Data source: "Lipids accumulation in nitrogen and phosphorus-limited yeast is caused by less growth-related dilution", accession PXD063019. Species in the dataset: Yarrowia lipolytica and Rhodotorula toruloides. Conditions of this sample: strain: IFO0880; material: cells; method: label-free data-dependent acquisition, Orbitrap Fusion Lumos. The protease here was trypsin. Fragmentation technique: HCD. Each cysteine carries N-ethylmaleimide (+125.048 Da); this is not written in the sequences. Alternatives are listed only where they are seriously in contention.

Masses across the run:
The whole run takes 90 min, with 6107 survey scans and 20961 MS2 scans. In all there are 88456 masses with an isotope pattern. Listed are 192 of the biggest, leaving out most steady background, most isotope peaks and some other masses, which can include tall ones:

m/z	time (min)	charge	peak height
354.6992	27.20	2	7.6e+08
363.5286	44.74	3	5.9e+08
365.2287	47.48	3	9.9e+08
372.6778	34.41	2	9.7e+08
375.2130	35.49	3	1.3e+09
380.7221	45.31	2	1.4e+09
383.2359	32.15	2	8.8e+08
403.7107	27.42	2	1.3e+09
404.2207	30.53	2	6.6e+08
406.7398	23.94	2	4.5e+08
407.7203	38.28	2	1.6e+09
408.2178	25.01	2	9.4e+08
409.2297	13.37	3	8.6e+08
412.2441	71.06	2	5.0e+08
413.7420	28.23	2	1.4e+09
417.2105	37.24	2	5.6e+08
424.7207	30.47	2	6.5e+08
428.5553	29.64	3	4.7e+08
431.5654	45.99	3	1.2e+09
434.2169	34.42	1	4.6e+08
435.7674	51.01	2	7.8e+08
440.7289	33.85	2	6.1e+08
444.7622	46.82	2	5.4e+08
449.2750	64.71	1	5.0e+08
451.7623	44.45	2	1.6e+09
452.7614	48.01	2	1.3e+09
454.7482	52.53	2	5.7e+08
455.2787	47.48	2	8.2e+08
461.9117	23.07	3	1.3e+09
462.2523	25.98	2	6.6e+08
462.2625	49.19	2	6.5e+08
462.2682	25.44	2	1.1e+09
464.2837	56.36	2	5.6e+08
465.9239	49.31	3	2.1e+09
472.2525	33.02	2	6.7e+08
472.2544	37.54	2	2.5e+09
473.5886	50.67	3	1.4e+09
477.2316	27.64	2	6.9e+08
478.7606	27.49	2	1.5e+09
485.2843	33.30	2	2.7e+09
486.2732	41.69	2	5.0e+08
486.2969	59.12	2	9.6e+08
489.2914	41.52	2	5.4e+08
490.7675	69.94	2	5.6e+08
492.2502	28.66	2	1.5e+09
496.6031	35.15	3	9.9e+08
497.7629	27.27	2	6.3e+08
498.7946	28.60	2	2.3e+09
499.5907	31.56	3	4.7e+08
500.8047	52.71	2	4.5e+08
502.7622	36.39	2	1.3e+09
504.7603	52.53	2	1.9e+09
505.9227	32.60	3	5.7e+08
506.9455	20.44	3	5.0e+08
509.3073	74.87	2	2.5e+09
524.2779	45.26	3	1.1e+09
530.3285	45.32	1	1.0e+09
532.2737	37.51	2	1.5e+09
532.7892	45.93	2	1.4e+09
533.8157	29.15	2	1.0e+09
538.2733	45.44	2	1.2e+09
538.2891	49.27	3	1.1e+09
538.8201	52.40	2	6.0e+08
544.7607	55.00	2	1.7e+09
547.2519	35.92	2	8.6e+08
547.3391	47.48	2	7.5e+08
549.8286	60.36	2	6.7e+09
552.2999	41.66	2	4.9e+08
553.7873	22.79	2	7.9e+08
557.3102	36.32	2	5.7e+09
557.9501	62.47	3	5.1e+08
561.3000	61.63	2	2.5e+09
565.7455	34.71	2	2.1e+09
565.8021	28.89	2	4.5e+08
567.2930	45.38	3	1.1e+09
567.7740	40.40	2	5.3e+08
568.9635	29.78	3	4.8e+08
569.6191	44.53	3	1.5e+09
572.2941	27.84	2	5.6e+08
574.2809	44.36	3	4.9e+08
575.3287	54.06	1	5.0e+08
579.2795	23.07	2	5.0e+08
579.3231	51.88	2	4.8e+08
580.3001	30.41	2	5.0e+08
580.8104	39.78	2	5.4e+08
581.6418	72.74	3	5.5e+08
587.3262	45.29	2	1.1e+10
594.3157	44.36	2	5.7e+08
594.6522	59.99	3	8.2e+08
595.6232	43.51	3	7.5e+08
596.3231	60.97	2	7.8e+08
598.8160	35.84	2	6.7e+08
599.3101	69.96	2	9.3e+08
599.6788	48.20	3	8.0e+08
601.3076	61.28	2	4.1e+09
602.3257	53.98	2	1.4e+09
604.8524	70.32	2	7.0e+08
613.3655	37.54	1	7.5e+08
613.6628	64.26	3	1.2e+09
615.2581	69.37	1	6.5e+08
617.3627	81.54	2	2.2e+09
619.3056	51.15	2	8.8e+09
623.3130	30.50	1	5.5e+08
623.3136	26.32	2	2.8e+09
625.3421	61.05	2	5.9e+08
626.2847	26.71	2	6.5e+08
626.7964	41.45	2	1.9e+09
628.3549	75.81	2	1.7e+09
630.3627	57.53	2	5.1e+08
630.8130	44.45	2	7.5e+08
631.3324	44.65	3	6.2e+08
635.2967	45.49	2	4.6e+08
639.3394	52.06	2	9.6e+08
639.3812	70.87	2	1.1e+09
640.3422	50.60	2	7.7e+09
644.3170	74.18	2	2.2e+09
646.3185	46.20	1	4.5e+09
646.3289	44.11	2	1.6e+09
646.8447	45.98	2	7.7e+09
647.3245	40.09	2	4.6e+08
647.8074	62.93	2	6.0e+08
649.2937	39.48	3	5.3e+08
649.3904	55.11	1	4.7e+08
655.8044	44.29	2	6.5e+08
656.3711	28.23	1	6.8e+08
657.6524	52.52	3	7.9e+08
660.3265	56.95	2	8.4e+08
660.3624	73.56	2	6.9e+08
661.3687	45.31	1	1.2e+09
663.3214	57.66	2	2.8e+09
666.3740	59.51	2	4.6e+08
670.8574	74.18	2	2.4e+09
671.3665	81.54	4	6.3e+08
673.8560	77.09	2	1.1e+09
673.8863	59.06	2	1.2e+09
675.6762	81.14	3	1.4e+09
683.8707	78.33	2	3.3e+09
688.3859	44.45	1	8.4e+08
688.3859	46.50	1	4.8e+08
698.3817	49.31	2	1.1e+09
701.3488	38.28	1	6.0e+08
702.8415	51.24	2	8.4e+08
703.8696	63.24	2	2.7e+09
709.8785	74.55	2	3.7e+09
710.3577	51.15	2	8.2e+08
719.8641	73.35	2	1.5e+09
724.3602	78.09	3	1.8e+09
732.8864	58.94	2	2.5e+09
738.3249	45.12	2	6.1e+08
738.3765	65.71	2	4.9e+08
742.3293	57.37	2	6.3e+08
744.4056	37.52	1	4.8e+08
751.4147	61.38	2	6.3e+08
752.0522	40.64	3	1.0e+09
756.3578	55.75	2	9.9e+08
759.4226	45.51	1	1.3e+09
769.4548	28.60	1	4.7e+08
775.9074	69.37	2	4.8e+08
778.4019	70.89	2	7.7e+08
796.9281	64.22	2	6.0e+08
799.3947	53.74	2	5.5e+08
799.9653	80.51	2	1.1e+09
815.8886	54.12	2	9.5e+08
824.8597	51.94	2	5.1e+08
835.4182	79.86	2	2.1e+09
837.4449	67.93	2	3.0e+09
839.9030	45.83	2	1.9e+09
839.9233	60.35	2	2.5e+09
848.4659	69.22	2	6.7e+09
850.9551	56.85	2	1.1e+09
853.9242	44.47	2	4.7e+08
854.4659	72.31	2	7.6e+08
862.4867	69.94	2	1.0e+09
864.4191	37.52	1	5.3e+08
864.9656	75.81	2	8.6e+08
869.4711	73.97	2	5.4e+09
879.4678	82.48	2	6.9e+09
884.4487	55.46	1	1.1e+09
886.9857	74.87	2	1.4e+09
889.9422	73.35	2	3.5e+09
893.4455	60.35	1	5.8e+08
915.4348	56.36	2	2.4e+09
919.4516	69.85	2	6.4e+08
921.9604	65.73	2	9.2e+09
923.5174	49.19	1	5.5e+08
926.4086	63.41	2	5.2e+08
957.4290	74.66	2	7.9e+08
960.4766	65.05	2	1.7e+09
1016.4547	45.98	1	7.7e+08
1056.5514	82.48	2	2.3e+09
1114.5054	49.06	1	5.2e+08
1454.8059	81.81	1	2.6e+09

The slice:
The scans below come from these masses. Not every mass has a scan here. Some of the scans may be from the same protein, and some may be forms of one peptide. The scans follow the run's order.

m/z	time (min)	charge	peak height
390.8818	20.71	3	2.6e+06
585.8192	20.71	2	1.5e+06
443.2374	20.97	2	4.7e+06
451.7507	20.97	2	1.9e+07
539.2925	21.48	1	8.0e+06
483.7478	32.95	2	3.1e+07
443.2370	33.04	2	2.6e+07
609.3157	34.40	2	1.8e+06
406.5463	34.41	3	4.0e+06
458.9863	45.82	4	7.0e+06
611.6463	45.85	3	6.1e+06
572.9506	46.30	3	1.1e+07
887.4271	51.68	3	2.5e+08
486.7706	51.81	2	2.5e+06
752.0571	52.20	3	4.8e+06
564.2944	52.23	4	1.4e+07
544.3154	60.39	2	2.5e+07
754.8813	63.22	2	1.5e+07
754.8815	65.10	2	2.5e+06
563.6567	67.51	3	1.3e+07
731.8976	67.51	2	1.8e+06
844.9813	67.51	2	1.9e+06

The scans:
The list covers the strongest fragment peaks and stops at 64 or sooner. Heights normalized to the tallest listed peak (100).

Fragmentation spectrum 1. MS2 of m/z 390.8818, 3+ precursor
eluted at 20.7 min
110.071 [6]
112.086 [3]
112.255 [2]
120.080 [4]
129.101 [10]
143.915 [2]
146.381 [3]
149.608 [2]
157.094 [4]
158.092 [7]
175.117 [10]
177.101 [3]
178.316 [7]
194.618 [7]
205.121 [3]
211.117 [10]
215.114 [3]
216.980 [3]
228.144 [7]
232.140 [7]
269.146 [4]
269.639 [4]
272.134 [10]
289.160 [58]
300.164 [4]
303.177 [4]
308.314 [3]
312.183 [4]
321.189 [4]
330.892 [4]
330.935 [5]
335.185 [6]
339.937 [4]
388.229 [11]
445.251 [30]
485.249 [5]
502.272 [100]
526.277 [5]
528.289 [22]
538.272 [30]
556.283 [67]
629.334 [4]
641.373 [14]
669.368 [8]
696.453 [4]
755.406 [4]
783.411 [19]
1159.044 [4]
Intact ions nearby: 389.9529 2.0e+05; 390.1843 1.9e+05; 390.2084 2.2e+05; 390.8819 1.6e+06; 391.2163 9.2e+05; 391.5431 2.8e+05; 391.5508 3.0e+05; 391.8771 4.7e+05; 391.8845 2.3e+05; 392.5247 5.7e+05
Assignments: 175.117: y1, 232.140: y2, 289.160: y3, 388.229: y4, 194.618: y4²⁺, 445.251: y5, 502.272: y6, 228.144: b2, 556.283: b6, 669.368: b7, 335.185: b7²⁺, 783.411: b9, 158.092: y1-NH3, 215.114: y2-NH3, 272.134: y3-NH3, 485.249: y6-NH3, 211.117: b2-NH3, 538.272: b6-H2O, 269.639: b6-H2O²⁺, 528.289: a6, 641.373: a7, 112.086: Imm-R-NH3
Top hit: ARPGSSLGGVGGR - almost certain, 99%
Protein: Cell wall surface anchor family protein (FGENESH: predicted gene_12.136, A0A0K3CNQ7)

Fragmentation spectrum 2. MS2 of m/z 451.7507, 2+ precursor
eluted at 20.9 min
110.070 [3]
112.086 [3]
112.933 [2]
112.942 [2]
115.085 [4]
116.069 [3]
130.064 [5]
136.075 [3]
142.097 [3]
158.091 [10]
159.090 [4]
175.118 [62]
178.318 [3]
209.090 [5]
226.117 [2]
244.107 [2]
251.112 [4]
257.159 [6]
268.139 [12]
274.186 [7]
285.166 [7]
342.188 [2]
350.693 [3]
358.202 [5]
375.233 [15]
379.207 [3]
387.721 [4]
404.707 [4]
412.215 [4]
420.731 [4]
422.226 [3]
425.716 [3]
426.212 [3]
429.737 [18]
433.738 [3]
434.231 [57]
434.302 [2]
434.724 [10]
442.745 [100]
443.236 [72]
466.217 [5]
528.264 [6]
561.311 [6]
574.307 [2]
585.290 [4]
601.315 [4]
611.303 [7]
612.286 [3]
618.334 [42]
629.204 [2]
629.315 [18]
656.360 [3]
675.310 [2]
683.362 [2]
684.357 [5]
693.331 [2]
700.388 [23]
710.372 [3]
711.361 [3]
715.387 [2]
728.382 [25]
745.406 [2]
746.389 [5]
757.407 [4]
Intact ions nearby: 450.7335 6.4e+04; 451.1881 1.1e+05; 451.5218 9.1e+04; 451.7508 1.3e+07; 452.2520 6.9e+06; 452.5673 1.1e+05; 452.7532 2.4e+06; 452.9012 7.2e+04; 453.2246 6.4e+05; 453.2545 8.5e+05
Assignments: 175.118: y1, 274.186: y2, 375.233: y3, 561.311: y4, 618.334: y5, 387.721: y6²⁺, 285.166: b2, 342.188: b3, 528.264: b4, 629.315: b5, 728.382: b6, 158.091: y1-NH3, 257.159: y2-NH3, 358.202: y3-NH3, 757.407: y6-NH3, 379.207: y6-NH3²⁺, 268.139: b2-NH3, 611.303: b5-H2O, 612.286: b5-NH3, 710.372: b6-H2O, 711.361: b6-NH3, 601.315: a5, 700.388: a6, 442.745: parent-H2O²⁺, 443.236: parent-NH3²⁺, 244.107: int GW, 112.086: Imm-R-NH3, 159.090: Imm-W
Top hit: QRGWTVR - almost certain, 99%
Protein: Eukaryotic translation initiation factor 3 subunit K (FGENESH: predicted gene_16.28, A0A0K3CV10)

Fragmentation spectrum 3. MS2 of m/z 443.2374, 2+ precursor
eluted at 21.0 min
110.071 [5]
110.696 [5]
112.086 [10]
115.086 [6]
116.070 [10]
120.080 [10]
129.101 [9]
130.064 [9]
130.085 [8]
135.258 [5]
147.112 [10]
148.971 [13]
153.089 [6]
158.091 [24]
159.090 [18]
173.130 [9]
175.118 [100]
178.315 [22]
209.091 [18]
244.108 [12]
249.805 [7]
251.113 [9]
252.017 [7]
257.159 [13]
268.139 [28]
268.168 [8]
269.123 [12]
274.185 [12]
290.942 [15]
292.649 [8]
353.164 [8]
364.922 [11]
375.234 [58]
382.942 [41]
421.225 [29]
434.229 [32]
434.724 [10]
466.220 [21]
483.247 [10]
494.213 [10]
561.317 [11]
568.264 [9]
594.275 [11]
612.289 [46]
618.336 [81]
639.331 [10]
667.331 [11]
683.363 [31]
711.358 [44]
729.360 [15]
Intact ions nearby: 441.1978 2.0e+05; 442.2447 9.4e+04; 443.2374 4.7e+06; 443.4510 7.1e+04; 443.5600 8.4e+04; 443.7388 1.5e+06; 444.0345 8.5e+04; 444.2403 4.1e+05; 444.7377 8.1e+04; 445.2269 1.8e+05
Compared with scan 2, this peptide measures about 17.03 Da lighter. Shared peaks include scan 2's y1, y2, y3, y4 and y5. Moved by the same mass: scan 2's b2 to 268.139, b5 to 612.289, b6 to 711.358.
Assignments: 175.118: y1, 274.185: y2, 375.234: y3, 561.317: y4, 618.336: y5, 268.139: b2, 612.289: b5, 711.358: b6, 158.091: y1-NH3, 257.159: y2-NH3, 251.113: b2-NH3, 494.213: b4-NH3, 594.275: b5-H2O, 683.363: a6, 434.229: parent-H2O²⁺, 434.724: parent-NH3²⁺, 244.108: int GW, 112.086: Imm-R-NH3, 159.090: Imm-W
Top hit: [-17.0265]-QRGWTVR - almost certain, 99%
Protein: Eukaryotic translation initiation factor 3 subunit K (FGENESH: predicted gene_16.28, A0A0K3CV10)

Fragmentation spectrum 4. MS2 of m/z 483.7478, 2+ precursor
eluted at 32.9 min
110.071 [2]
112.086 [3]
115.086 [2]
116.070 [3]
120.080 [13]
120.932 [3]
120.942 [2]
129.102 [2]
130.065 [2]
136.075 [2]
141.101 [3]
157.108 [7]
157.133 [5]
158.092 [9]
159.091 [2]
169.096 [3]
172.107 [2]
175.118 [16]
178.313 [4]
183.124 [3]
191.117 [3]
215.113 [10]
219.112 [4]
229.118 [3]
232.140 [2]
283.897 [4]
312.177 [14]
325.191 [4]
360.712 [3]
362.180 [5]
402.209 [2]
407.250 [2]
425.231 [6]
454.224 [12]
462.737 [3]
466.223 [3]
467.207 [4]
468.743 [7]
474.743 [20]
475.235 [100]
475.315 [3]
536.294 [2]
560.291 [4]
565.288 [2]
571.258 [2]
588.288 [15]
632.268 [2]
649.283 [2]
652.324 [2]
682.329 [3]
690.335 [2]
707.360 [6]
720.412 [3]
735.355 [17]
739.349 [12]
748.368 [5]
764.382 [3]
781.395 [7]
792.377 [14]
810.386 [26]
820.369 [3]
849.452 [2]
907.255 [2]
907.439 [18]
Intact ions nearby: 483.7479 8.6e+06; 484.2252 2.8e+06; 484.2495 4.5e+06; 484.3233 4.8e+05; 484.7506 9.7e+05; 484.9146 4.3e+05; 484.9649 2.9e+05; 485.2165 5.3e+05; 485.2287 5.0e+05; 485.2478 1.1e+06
Assignments: 175.118: y1, 232.140: y2, 565.288: y4, 652.324: y5, 739.349: y6, 810.386: y7, 402.209: b4, 588.288: b5, 735.355: b6, 792.377: b7, 157.108: y1-H2O, 158.092: y1-NH3, 215.113: y2-NH3, 362.180: y3-NH3, 571.258: b5-NH3, 560.291: a5, 707.360: a6, 764.382: a7, 474.743: parent-H2O²⁺, 475.235: parent-NH3²⁺, 112.086: Imm-R-NH3, 120.080: Imm-F, 159.091: Imm-W
Top hit: RASSWFGR - almost certain, 99%
Protein: FGENESH: predicted gene_10.163 protein (FGENESH: predicted gene_10.163, A0A0K3CLZ5)

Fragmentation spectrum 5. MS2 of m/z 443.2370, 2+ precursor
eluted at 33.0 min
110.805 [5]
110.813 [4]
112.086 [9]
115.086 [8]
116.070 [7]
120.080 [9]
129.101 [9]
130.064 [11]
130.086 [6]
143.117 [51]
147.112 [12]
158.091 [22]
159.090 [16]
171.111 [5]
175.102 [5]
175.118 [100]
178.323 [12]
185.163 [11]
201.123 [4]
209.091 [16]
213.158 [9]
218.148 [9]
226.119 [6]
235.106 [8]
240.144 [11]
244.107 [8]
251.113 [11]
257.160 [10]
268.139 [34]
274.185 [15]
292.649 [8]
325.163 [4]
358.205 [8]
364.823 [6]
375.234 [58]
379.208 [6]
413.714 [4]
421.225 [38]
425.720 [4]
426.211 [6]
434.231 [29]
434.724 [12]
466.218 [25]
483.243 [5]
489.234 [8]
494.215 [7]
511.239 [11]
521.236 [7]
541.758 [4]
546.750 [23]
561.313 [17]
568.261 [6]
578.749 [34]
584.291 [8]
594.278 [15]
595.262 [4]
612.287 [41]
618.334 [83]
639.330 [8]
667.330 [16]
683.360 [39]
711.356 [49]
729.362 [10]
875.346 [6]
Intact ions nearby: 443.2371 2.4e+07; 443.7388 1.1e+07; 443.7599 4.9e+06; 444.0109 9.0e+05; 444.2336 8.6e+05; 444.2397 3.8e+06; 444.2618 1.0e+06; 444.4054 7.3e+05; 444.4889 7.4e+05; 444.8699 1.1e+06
Same precursor as scan 3, but 12 min later. Shared peaks include scan 3's b2, b5, b6, y1, y2, y3, y4 and y5.
Assignments: 175.118: y1, 274.185: y2, 375.234: y3, 561.313: y4, 618.334: y5, 268.139: b2, 325.163: b3, 511.239: b4, 612.287: b5, 711.356: b6, 158.091: y1-NH3, 257.160: y2-NH3, 358.205: y3-NH3, 379.208: y6-NH3²⁺, 251.113: b2-NH3, 494.215: b4-NH3, 594.278: b5-H2O, 595.262: b5-NH3, 240.144: a2, 483.243: a4, 584.291: a5, 683.360: a6, 434.231: parent-H2O²⁺, 434.724: parent-NH3²⁺, 201.123: int TV, 244.107: int GW, 112.086: Imm-R-NH3, 159.090: Imm-W
Top hit: [-17.0265]-QRGWTVR - almost certain, 99%
Protein: Eukaryotic translation initiation factor 3 subunit K (FGENESH: predicted gene_16.28, A0A0K3CV10)

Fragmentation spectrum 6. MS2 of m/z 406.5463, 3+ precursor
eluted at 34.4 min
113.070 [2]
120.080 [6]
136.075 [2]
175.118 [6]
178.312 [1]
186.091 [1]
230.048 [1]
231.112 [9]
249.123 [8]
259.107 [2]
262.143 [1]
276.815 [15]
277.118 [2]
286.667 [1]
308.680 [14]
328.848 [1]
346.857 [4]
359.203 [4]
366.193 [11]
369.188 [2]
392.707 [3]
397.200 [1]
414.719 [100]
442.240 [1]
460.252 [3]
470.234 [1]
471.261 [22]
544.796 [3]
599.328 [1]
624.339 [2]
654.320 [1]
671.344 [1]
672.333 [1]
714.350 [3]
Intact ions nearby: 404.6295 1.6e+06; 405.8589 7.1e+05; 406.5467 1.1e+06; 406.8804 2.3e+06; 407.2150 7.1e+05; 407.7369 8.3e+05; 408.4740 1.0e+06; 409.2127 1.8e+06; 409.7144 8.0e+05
Assignments: 175.118: y1, 359.203: y3, 460.252: y4, 308.680: y5²⁺, 366.193: y6²⁺, 414.719: y7²⁺, 276.815: y7³⁺, 471.261: y8²⁺, 544.796: y9²⁺, 277.118: b2, 442.240: y4-H2O, 599.328: y5-NH3, 714.350: y6-NH3, 259.107: b2-H2O, 470.234: b8-NH3²⁺, 249.123: a2, 369.188: int PDR, 654.320: int PDRTPS, 120.080: Imm-F
Top hit: EFLPDRTPSR - almost certain, 99%
Protein: Cell wall surface anchor family protein (FGENESH: predicted gene_12.136, A0A0K3CNQ7)

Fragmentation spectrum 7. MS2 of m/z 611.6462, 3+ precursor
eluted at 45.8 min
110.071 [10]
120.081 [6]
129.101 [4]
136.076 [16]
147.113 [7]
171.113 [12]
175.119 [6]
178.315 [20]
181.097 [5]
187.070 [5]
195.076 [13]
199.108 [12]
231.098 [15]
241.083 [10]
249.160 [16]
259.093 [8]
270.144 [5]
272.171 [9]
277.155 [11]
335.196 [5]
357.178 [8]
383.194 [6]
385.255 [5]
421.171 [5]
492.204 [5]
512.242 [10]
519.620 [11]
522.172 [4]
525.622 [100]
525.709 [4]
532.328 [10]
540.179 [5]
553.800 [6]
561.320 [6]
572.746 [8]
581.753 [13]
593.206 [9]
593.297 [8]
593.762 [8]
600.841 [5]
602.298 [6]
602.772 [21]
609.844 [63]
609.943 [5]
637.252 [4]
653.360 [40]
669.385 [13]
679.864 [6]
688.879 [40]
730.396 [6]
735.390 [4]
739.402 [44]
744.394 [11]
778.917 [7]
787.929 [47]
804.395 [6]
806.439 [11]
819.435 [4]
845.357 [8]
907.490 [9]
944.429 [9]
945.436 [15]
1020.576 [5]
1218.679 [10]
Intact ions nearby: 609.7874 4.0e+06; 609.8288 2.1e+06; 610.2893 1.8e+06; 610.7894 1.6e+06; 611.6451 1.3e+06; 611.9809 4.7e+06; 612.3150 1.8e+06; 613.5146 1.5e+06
Assignments: 175.119: y1, 272.171: y2, 385.255: y3, 532.328: y4, 669.385: y5, 335.196: y5²⁺, 806.439: y6, 907.490: y7, 1020.576: y8, 561.320: y9²⁺, 1218.679: y10, 609.844: y10²⁺, 653.360: y11²⁺, 688.879: y12²⁺, 739.402: y13²⁺, 787.929: y14²⁺, 525.622: y14³⁺, 259.093: b2, 600.841: y10-H2O²⁺, 679.864: y12-H2O²⁺, 730.396: y13-H2O²⁺, 778.917: y14-H2O²⁺, 241.083: b2-H2O, 231.098: a2, 171.113: int PT-CO, 181.097: int PT-H2O, 199.108: int PT, 270.144: int PTA, 357.178: int PTAS, 110.071: Imm-H, 120.081: Imm-F
Top hit: EEPTASPTLTHHFLPR - almost certain, 99%
Protein: Cell wall surface anchor family protein (FGENESH: predicted gene_12.136, A0A0K3CNQ7)

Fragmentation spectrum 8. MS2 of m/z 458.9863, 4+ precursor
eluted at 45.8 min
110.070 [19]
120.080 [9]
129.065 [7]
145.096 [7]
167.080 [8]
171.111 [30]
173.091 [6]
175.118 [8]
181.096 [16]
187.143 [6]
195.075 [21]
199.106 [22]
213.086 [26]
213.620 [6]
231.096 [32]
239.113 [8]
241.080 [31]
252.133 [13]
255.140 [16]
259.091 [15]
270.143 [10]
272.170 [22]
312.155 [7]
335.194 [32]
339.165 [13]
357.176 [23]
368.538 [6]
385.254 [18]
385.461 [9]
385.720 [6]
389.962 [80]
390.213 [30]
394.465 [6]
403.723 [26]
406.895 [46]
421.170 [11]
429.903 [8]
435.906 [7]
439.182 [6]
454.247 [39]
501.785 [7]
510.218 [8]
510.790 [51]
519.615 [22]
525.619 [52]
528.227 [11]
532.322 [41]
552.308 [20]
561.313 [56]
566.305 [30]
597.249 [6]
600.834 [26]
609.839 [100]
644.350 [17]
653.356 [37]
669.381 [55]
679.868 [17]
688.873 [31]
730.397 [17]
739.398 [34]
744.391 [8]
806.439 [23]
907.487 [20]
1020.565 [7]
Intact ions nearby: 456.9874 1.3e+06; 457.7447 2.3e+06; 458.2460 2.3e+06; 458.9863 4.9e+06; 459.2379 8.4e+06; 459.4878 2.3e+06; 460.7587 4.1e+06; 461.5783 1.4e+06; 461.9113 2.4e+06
Same neutral mass as scan 7, in a different charge state and at about the same time. Shared peaks include scan 7's y7, y8, y9²⁺, y10²⁺, y11²⁺, y12²⁺, y13²⁺ and y14³⁺.
Assignments: 175.118: y1, 272.170: y2, 385.254: y3, 532.322: y4, 669.381: y5, 335.194: y5²⁺, 806.439: y6, 403.723: y6²⁺, 907.487: y7, 454.247: y7²⁺, 1020.565: y8, 510.790: y8²⁺, 561.313: y9²⁺, 609.839: y10²⁺, 406.895: y10³⁺, 653.356: y11²⁺, 435.906: y11³⁺, 688.873: y12²⁺, 739.398: y13²⁺, 525.619: y14³⁺, 394.465: y14⁴⁺, 259.091: b2, 528.227: b5, 501.785: y8-H2O²⁺, 552.308: y9-H2O²⁺, 600.834: y10-H2O²⁺, 644.350: y11-H2O²⁺, 679.868: y12-H2O²⁺, 730.397: y13-H2O²⁺, 241.080: b2-H2O, 439.182: b4-H2O, 510.218: b5-H2O, 597.249: b6-H2O, 231.096: a2, 145.096: int TA-CO, 171.111: int PT-CO, 173.091: int TA, 181.096: int PT-H2O, 199.106: int PT, 239.113: int TH, 252.133: int PTA-H2O, 270.143: int PTA, 357.176: int PTAS, 110.070: Imm-H, 120.080: Imm-F
Top hit: EEPTASPTLTHHFLPR - almost certain, 99%
Protein: Cell wall surface anchor family protein (FGENESH: predicted gene_12.136, A0A0K3CNQ7)

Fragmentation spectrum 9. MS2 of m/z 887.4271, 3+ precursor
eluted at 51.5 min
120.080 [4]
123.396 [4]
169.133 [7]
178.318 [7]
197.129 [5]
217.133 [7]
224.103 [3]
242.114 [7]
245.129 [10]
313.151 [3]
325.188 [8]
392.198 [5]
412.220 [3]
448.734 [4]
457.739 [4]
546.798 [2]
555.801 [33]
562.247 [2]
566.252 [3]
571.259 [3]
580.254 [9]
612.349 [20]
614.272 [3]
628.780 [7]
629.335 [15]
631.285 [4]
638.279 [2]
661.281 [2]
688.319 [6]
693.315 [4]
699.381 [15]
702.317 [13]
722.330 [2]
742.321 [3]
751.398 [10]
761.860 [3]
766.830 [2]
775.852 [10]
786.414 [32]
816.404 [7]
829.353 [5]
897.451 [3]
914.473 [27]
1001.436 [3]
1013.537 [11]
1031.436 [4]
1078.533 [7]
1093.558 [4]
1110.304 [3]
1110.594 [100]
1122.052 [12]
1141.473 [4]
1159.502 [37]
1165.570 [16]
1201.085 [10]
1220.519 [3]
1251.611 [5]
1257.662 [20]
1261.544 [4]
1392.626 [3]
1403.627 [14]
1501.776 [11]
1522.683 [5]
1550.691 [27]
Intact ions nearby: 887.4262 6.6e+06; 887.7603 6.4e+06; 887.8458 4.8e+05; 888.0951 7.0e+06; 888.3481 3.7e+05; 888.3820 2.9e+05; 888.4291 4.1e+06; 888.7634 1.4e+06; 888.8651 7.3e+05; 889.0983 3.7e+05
Assignments: no assignments
Top hit: unknown

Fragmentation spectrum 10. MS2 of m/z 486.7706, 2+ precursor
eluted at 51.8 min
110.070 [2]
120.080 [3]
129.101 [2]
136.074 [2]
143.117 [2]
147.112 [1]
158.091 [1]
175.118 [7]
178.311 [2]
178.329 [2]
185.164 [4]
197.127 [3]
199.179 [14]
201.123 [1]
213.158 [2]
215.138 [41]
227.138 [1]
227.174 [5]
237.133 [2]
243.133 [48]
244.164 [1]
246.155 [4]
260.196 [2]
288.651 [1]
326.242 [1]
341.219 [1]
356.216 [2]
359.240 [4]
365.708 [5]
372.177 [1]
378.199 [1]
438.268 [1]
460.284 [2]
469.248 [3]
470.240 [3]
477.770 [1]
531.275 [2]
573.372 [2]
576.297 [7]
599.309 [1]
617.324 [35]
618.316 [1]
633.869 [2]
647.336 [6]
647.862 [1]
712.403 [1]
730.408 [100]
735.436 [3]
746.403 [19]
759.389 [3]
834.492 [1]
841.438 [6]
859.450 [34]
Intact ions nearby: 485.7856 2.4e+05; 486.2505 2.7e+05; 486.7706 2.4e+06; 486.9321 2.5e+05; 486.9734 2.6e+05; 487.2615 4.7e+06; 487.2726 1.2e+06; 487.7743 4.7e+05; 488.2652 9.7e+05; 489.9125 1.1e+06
Assignments: 175.118: y1, 246.155: y2, 359.240: y3, 617.324: y5, 730.408: y6, 365.708: y6²⁺, 859.450: y7, 243.133: b2, 356.216: b3, 158.091: y1-NH3, 599.309: y5-H2O, 712.403: y6-H2O, 841.438: y7-H2O, 215.138: a2, 477.770: parent-H2O²⁺, 372.177: int EIE
Top hit: IEIEQ[+0.9840]LAR - almost certain, 98%
Protein: Eukaryotic translation initiation factor 3 subunit K (FGENESH: predicted gene_16.28, A0A0K3CV10)

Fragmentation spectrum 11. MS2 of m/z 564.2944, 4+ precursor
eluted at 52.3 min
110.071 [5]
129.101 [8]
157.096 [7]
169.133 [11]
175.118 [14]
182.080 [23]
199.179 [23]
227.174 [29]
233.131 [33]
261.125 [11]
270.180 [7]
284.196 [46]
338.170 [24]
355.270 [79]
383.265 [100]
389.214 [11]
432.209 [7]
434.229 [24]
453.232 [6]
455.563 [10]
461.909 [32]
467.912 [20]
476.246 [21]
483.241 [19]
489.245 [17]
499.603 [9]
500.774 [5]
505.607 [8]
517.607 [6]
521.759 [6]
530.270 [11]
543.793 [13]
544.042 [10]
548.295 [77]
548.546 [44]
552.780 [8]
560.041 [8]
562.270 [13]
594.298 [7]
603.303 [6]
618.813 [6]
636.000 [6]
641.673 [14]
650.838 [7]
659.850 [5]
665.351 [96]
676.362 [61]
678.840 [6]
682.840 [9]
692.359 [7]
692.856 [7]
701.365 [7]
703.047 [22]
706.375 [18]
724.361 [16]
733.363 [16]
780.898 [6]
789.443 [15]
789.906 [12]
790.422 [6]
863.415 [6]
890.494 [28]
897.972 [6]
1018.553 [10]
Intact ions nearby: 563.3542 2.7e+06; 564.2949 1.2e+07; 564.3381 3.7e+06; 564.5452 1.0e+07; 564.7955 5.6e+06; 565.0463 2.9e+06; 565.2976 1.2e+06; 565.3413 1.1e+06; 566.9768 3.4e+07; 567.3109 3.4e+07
Assignments: 175.118: y1, 389.214: y3, 476.246: y4, 676.362: y6, 789.443: y7, 890.494: y8, 1018.553: y9, 897.972: y16²⁺, 641.673: y17³⁺, 665.351: y18³⁺, 703.047: y19³⁺, 261.125: b2, 562.270: b10²⁺, 618.813: b11²⁺, 682.840: b12²⁺, 455.563: b12³⁺, 733.363: b13²⁺, 489.245: b13³⁺, 789.906: b14²⁺, 500.774: y9-H2O²⁺, 724.361: b13-H2O²⁺, 780.898: b14-H2O²⁺, 233.131: a2, 548.295: parent-CH4SO⁴⁺, 560.041: parent-NH3⁴⁺, 110.071: Imm-H, 548.546: parent-CH4SO⁴⁺ 13C
Top hit: M[+15.9949]LAQSDRPAHIQTLISSVDR - almost certain, 99%
Protein: Eukaryotic translation initiation factor 3 subunit K (FGENESH: predicted gene_16.28, A0A0K3CV10)

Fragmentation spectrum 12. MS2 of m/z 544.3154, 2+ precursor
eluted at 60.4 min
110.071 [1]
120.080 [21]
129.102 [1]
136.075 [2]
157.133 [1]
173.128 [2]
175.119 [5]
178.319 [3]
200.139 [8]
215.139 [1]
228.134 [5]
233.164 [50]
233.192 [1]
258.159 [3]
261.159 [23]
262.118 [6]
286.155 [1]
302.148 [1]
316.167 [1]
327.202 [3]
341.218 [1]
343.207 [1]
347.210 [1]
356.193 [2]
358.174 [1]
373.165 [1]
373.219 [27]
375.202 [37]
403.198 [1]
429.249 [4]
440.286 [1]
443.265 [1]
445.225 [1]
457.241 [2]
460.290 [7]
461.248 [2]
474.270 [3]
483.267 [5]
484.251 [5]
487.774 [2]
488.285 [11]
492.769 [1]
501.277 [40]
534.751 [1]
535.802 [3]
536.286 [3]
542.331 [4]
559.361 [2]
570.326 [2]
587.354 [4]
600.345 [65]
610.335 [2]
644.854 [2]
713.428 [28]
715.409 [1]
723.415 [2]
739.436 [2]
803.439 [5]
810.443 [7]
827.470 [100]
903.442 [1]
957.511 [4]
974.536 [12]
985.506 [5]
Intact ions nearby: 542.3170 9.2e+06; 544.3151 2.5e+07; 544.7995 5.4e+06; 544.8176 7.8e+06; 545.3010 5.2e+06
Assignments: 175.119: y1, 373.219: y3, 501.277: y4, 600.345: y5, 713.428: y6, 827.470: y7, 974.536: y8, 487.774: y8²⁺, 261.159: b2, 375.202: b3, 488.285: b4, 587.354: b5, 715.409: b6, 356.193: y3-NH3, 483.267: y4-H2O, 484.251: y4-NH3, 810.443: y7-NH3, 957.511: y8-NH3, 358.174: b3-NH3, 570.326: b5-NH3, 233.164: a2, 347.210: a3, 460.290: a4, 559.361: a5, 535.802: parent-NH3²⁺, 200.139: int NL-CO, 228.134: int NL, 262.118: int FN, 327.202: int NLV, 341.218: int LVQ, 474.270: int FNLV, 120.080: Imm-F
Top hit: LFNLVQPTR - almost certain, 99%
Protein: Pantoate--beta-alanine ligase (RHTO0S_17e02872g, A0A061BKE1)

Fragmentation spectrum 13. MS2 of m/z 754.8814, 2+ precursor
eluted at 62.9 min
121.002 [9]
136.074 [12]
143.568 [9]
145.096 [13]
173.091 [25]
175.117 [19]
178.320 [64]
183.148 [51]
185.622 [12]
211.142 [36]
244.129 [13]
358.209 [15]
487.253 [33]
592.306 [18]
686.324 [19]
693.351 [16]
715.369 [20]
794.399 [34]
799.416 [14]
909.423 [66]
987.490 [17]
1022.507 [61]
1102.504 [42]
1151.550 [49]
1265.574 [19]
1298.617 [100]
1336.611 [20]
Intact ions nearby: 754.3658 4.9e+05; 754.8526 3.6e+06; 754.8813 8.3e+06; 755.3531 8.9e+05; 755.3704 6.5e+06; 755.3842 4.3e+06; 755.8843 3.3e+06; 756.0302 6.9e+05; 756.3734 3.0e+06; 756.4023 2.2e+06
Assignments: 175.117: y1, 592.306: y6, 693.351: y7, 794.399: y8, 909.423: y9, 1022.507: y10, 1151.550: y11, 1298.617: y12, 211.142: b2, 358.209: b3, 487.253: b4, 715.369: b6, 183.148: a2
Top hit: PLFEIDTTGSSSVR - almost certain, 99%
Protein: Ribosome biogenesis protein NOP53 (FGENESH: predicted gene_2.540, A0A0K3CAE7)

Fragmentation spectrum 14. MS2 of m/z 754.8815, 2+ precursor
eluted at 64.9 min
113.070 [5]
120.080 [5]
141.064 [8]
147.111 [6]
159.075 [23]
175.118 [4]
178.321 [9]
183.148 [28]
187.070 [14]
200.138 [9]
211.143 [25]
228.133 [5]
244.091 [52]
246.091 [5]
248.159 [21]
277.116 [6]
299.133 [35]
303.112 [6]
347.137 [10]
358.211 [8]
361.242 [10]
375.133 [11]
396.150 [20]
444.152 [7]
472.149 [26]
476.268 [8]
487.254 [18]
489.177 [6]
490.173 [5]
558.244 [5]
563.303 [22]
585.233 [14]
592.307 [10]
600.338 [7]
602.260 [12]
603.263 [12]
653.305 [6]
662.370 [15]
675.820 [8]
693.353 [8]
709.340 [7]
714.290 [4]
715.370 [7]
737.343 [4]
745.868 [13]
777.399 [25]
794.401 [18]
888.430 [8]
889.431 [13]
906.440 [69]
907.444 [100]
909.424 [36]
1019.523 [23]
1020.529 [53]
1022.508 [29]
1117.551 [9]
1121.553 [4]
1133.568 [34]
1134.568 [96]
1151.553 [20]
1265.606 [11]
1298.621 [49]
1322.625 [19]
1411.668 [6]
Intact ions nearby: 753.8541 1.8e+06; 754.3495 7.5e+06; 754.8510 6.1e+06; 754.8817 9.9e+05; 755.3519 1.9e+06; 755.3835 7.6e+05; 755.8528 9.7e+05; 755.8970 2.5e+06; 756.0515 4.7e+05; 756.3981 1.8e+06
The same precursor as scan 13, but 2 min later. The peaks in common include that scan's y1, y6, y7, y8, y9, y10, y11 and y12.
Assignments: 175.118: y1, 592.307: y6, 693.353: y7, 794.401: y8, 909.424: y9, 1022.508: y10, 1151.553: y11, 1298.621: y12, 211.143: b2, 358.211: b3, 487.254: b4, 600.338: b5, 715.370: b6, 183.148: a2, 745.868: parent-H2O²⁺, 120.080: Imm-F
Top hit: PLFEIDTTGSSSVR - almost certain, 99%
Protein: Ribosome biogenesis protein NOP53 (FGENESH: predicted gene_2.540, A0A0K3CAE7)

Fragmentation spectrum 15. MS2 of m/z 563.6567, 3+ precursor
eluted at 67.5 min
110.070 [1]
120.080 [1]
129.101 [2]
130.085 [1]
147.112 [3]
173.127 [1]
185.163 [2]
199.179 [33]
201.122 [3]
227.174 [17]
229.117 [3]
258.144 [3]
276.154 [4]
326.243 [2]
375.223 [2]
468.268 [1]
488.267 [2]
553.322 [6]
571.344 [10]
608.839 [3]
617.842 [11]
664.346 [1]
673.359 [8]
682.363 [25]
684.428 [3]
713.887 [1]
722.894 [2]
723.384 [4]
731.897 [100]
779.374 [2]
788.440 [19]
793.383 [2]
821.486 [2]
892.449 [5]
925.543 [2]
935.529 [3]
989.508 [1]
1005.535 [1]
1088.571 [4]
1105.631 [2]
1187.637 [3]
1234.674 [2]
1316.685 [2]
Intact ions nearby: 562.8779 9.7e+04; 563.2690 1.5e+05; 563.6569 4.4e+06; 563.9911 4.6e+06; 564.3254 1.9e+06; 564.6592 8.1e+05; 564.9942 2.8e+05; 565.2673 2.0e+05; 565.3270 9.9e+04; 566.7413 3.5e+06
Assignments: 147.112: y1, 276.154: y2, 375.223: y3, 571.344: y5, 684.428: y6, 821.486: y7, 935.529: y8, 468.268: y8²⁺, 1105.631: y10, 553.322: y10²⁺, 1234.674: y11, 617.842: y11²⁺, 682.363: y12²⁺, 731.897: y13²⁺, 488.267: y13³⁺, 788.440: y14²⁺, 227.174: b2, 326.243: b3, 1005.535: b9, 129.101: y1-H2O, 130.085: y1-NH3, 258.144: y2-H2O, 608.839: y11-H2O²⁺, 673.359: y12-H2O²⁺, 722.894: y13-H2O²⁺, 723.384: y13-NH3²⁺, 199.179: a2, 201.122: int VE-CO, 229.117: int VE, 110.070: Imm-H
Top hit: LLVEEGLNHLPVVEK - almost certain, 99%
Protein: uracil phosphoribosyltransferase (AAT19DRAFT_14241, A0A2T0AB60)

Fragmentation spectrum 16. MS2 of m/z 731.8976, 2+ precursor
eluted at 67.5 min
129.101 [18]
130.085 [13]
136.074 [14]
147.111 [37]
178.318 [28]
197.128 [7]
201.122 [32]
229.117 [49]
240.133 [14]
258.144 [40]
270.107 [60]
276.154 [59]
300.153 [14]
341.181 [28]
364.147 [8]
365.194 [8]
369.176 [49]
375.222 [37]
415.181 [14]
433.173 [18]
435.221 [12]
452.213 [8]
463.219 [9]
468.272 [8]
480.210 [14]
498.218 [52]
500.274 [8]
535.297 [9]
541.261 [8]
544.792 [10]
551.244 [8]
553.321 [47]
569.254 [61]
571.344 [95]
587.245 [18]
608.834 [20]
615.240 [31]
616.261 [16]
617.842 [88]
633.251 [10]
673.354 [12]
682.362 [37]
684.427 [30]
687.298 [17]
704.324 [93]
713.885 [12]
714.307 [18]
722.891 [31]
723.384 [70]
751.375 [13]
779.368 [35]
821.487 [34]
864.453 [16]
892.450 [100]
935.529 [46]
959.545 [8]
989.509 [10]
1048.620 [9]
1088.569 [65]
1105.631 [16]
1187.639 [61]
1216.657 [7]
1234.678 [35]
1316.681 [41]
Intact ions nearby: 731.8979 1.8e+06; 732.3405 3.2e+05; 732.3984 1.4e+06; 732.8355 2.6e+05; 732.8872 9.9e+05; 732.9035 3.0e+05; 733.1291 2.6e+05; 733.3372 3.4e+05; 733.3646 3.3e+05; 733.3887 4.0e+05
Compared with scan 15, the neutral mass is about 226.17 Da lighter. The two peak together, so the shorter may have broken off the longer in the ion source. Recurring here: scan 15's y7, y8, y8²⁺, y10, y10²⁺, y11, y11²⁺ and y12²⁺. Shifted by that mass: scan 15's b9 to 779.368 (b7 here).
Assignments: 147.111: y1, 276.154: y2, 375.222: y3, 571.344: y5, 684.427: y6, 821.487: y7, 935.529: y8, 468.272: y8²⁺, 1048.620: y9, 1105.631: y10, 553.321: y10²⁺, 1234.678: y11, 617.842: y11²⁺, 682.362: y12²⁺, 229.117: b2, 415.181: b4, 779.368: b7, 892.450: b8, 989.509: b9, 1088.569: b10, 544.792: b10²⁺, 1187.639: b11, 1316.681: b12, 129.101: y1-H2O, 130.085: y1-NH3, 258.144: y2-H2O, 1216.657: y11-H2O, 608.834: y11-H2O²⁺, 673.354: y12-H2O²⁺, 201.122: a2, 751.375: a7, 864.453: a8, 722.891: parent-H2O²⁺, 723.384: parent-NH3²⁺, 197.128: int PV, 300.153: int EGL, 365.194: int LNH
Top hit: VEEGLNHLPVVEK - almost certain, 99%
Protein: uracil phosphoribosyltransferase (AAT19DRAFT_14241, A0A2T0AB60)

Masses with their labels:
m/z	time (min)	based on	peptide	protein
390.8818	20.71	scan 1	ARPGSSLGGVGGR	Cell wall surface anchor family protein (A0A0K3CNQ7)
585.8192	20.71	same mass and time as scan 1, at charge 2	ARPGSSLGGVGGR	Cell wall surface anchor family protein (A0A0K3CNQ7)
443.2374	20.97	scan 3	[-17.0265]-QRGWTVR	Eukaryotic translation initiation factor 3 subunit K (A0A0K3CV10)
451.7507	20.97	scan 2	QRGWTVR	Eukaryotic translation initiation factor 3 subunit K (A0A0K3CV10)
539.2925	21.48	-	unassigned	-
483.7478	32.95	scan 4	RASSWFGR	FGENESH: predicted gene_10.163 protein (A0A0K3CLZ5)
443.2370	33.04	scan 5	[-17.0265]-QRGWTVR	Eukaryotic translation initiation factor 3 subunit K (A0A0K3CV10)
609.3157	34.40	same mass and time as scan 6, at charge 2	EFLPDRTPSR	Cell wall surface anchor family protein (A0A0K3CNQ7)
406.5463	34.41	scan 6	EFLPDRTPSR	Cell wall surface anchor family protein (A0A0K3CNQ7)
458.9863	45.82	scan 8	EEPTASPTLTHHFLPR	Cell wall surface anchor family protein (A0A0K3CNQ7)
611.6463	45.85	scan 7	EEPTASPTLTHHFLPR	Cell wall surface anchor family protein (A0A0K3CNQ7)
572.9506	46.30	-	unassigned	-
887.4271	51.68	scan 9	unassigned	-
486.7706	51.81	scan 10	IEIEQ[+0.9840]LAR	Eukaryotic translation initiation factor 3 subunit K (A0A0K3CV10)
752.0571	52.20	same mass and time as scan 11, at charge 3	M[+15.9949]LAQSDRPAHIQTLISSVDR	Eukaryotic translation initiation factor 3 subunit K (A0A0K3CV10)
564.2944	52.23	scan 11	M[+15.9949]LAQSDRPAHIQTLISSVDR	Eukaryotic translation initiation factor 3 subunit K (A0A0K3CV10)
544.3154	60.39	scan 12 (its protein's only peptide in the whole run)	LFNLVQPTR	Pantoate--beta-alanine ligase (A0A061BKE1) (rests on one peptide)
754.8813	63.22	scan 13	PLFEIDTTGSSSVR	Ribosome biogenesis protein NOP53 (A0A0K3CAE7)
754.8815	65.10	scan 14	PLFEIDTTGSSSVR	Ribosome biogenesis protein NOP53 (A0A0K3CAE7)
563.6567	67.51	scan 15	LLVEEGLNHLPVVEK	uracil phosphoribosyltransferase (A0A2T0AB60)
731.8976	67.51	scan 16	VEEGLNHLPVVEK	uracil phosphoribosyltransferase (A0A2T0AB60)
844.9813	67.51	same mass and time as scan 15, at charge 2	LLVEEGLNHLPVVEK	uracil phosphoribosyltransferase (A0A2T0AB60)

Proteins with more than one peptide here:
- Scans 1, 6, 7 and 8: 3 peptides of Cell wall surface anchor family protein (FGENESH: predicted gene_12.136, A0A0K3CNQ7). These scans cover residues 195-210, 280-292 and 550-559 of its 1423 residues.
- Scans 2, 3, 5, 10 and 11: 3 peptides of Eukaryotic translation initiation factor 3 subunit K (FGENESH: predicted gene_16.28, A0A0K3CV10). These scans cover residues 1-20, 227-233 and 256-263 of its 270 residues.
- Scans 15 and 16: 2 peptides of uracil phosphoribosyltransferase (AAT19DRAFT_14241, A0A2T0AB60). These scans cover residues 55-69 of its 227 residues.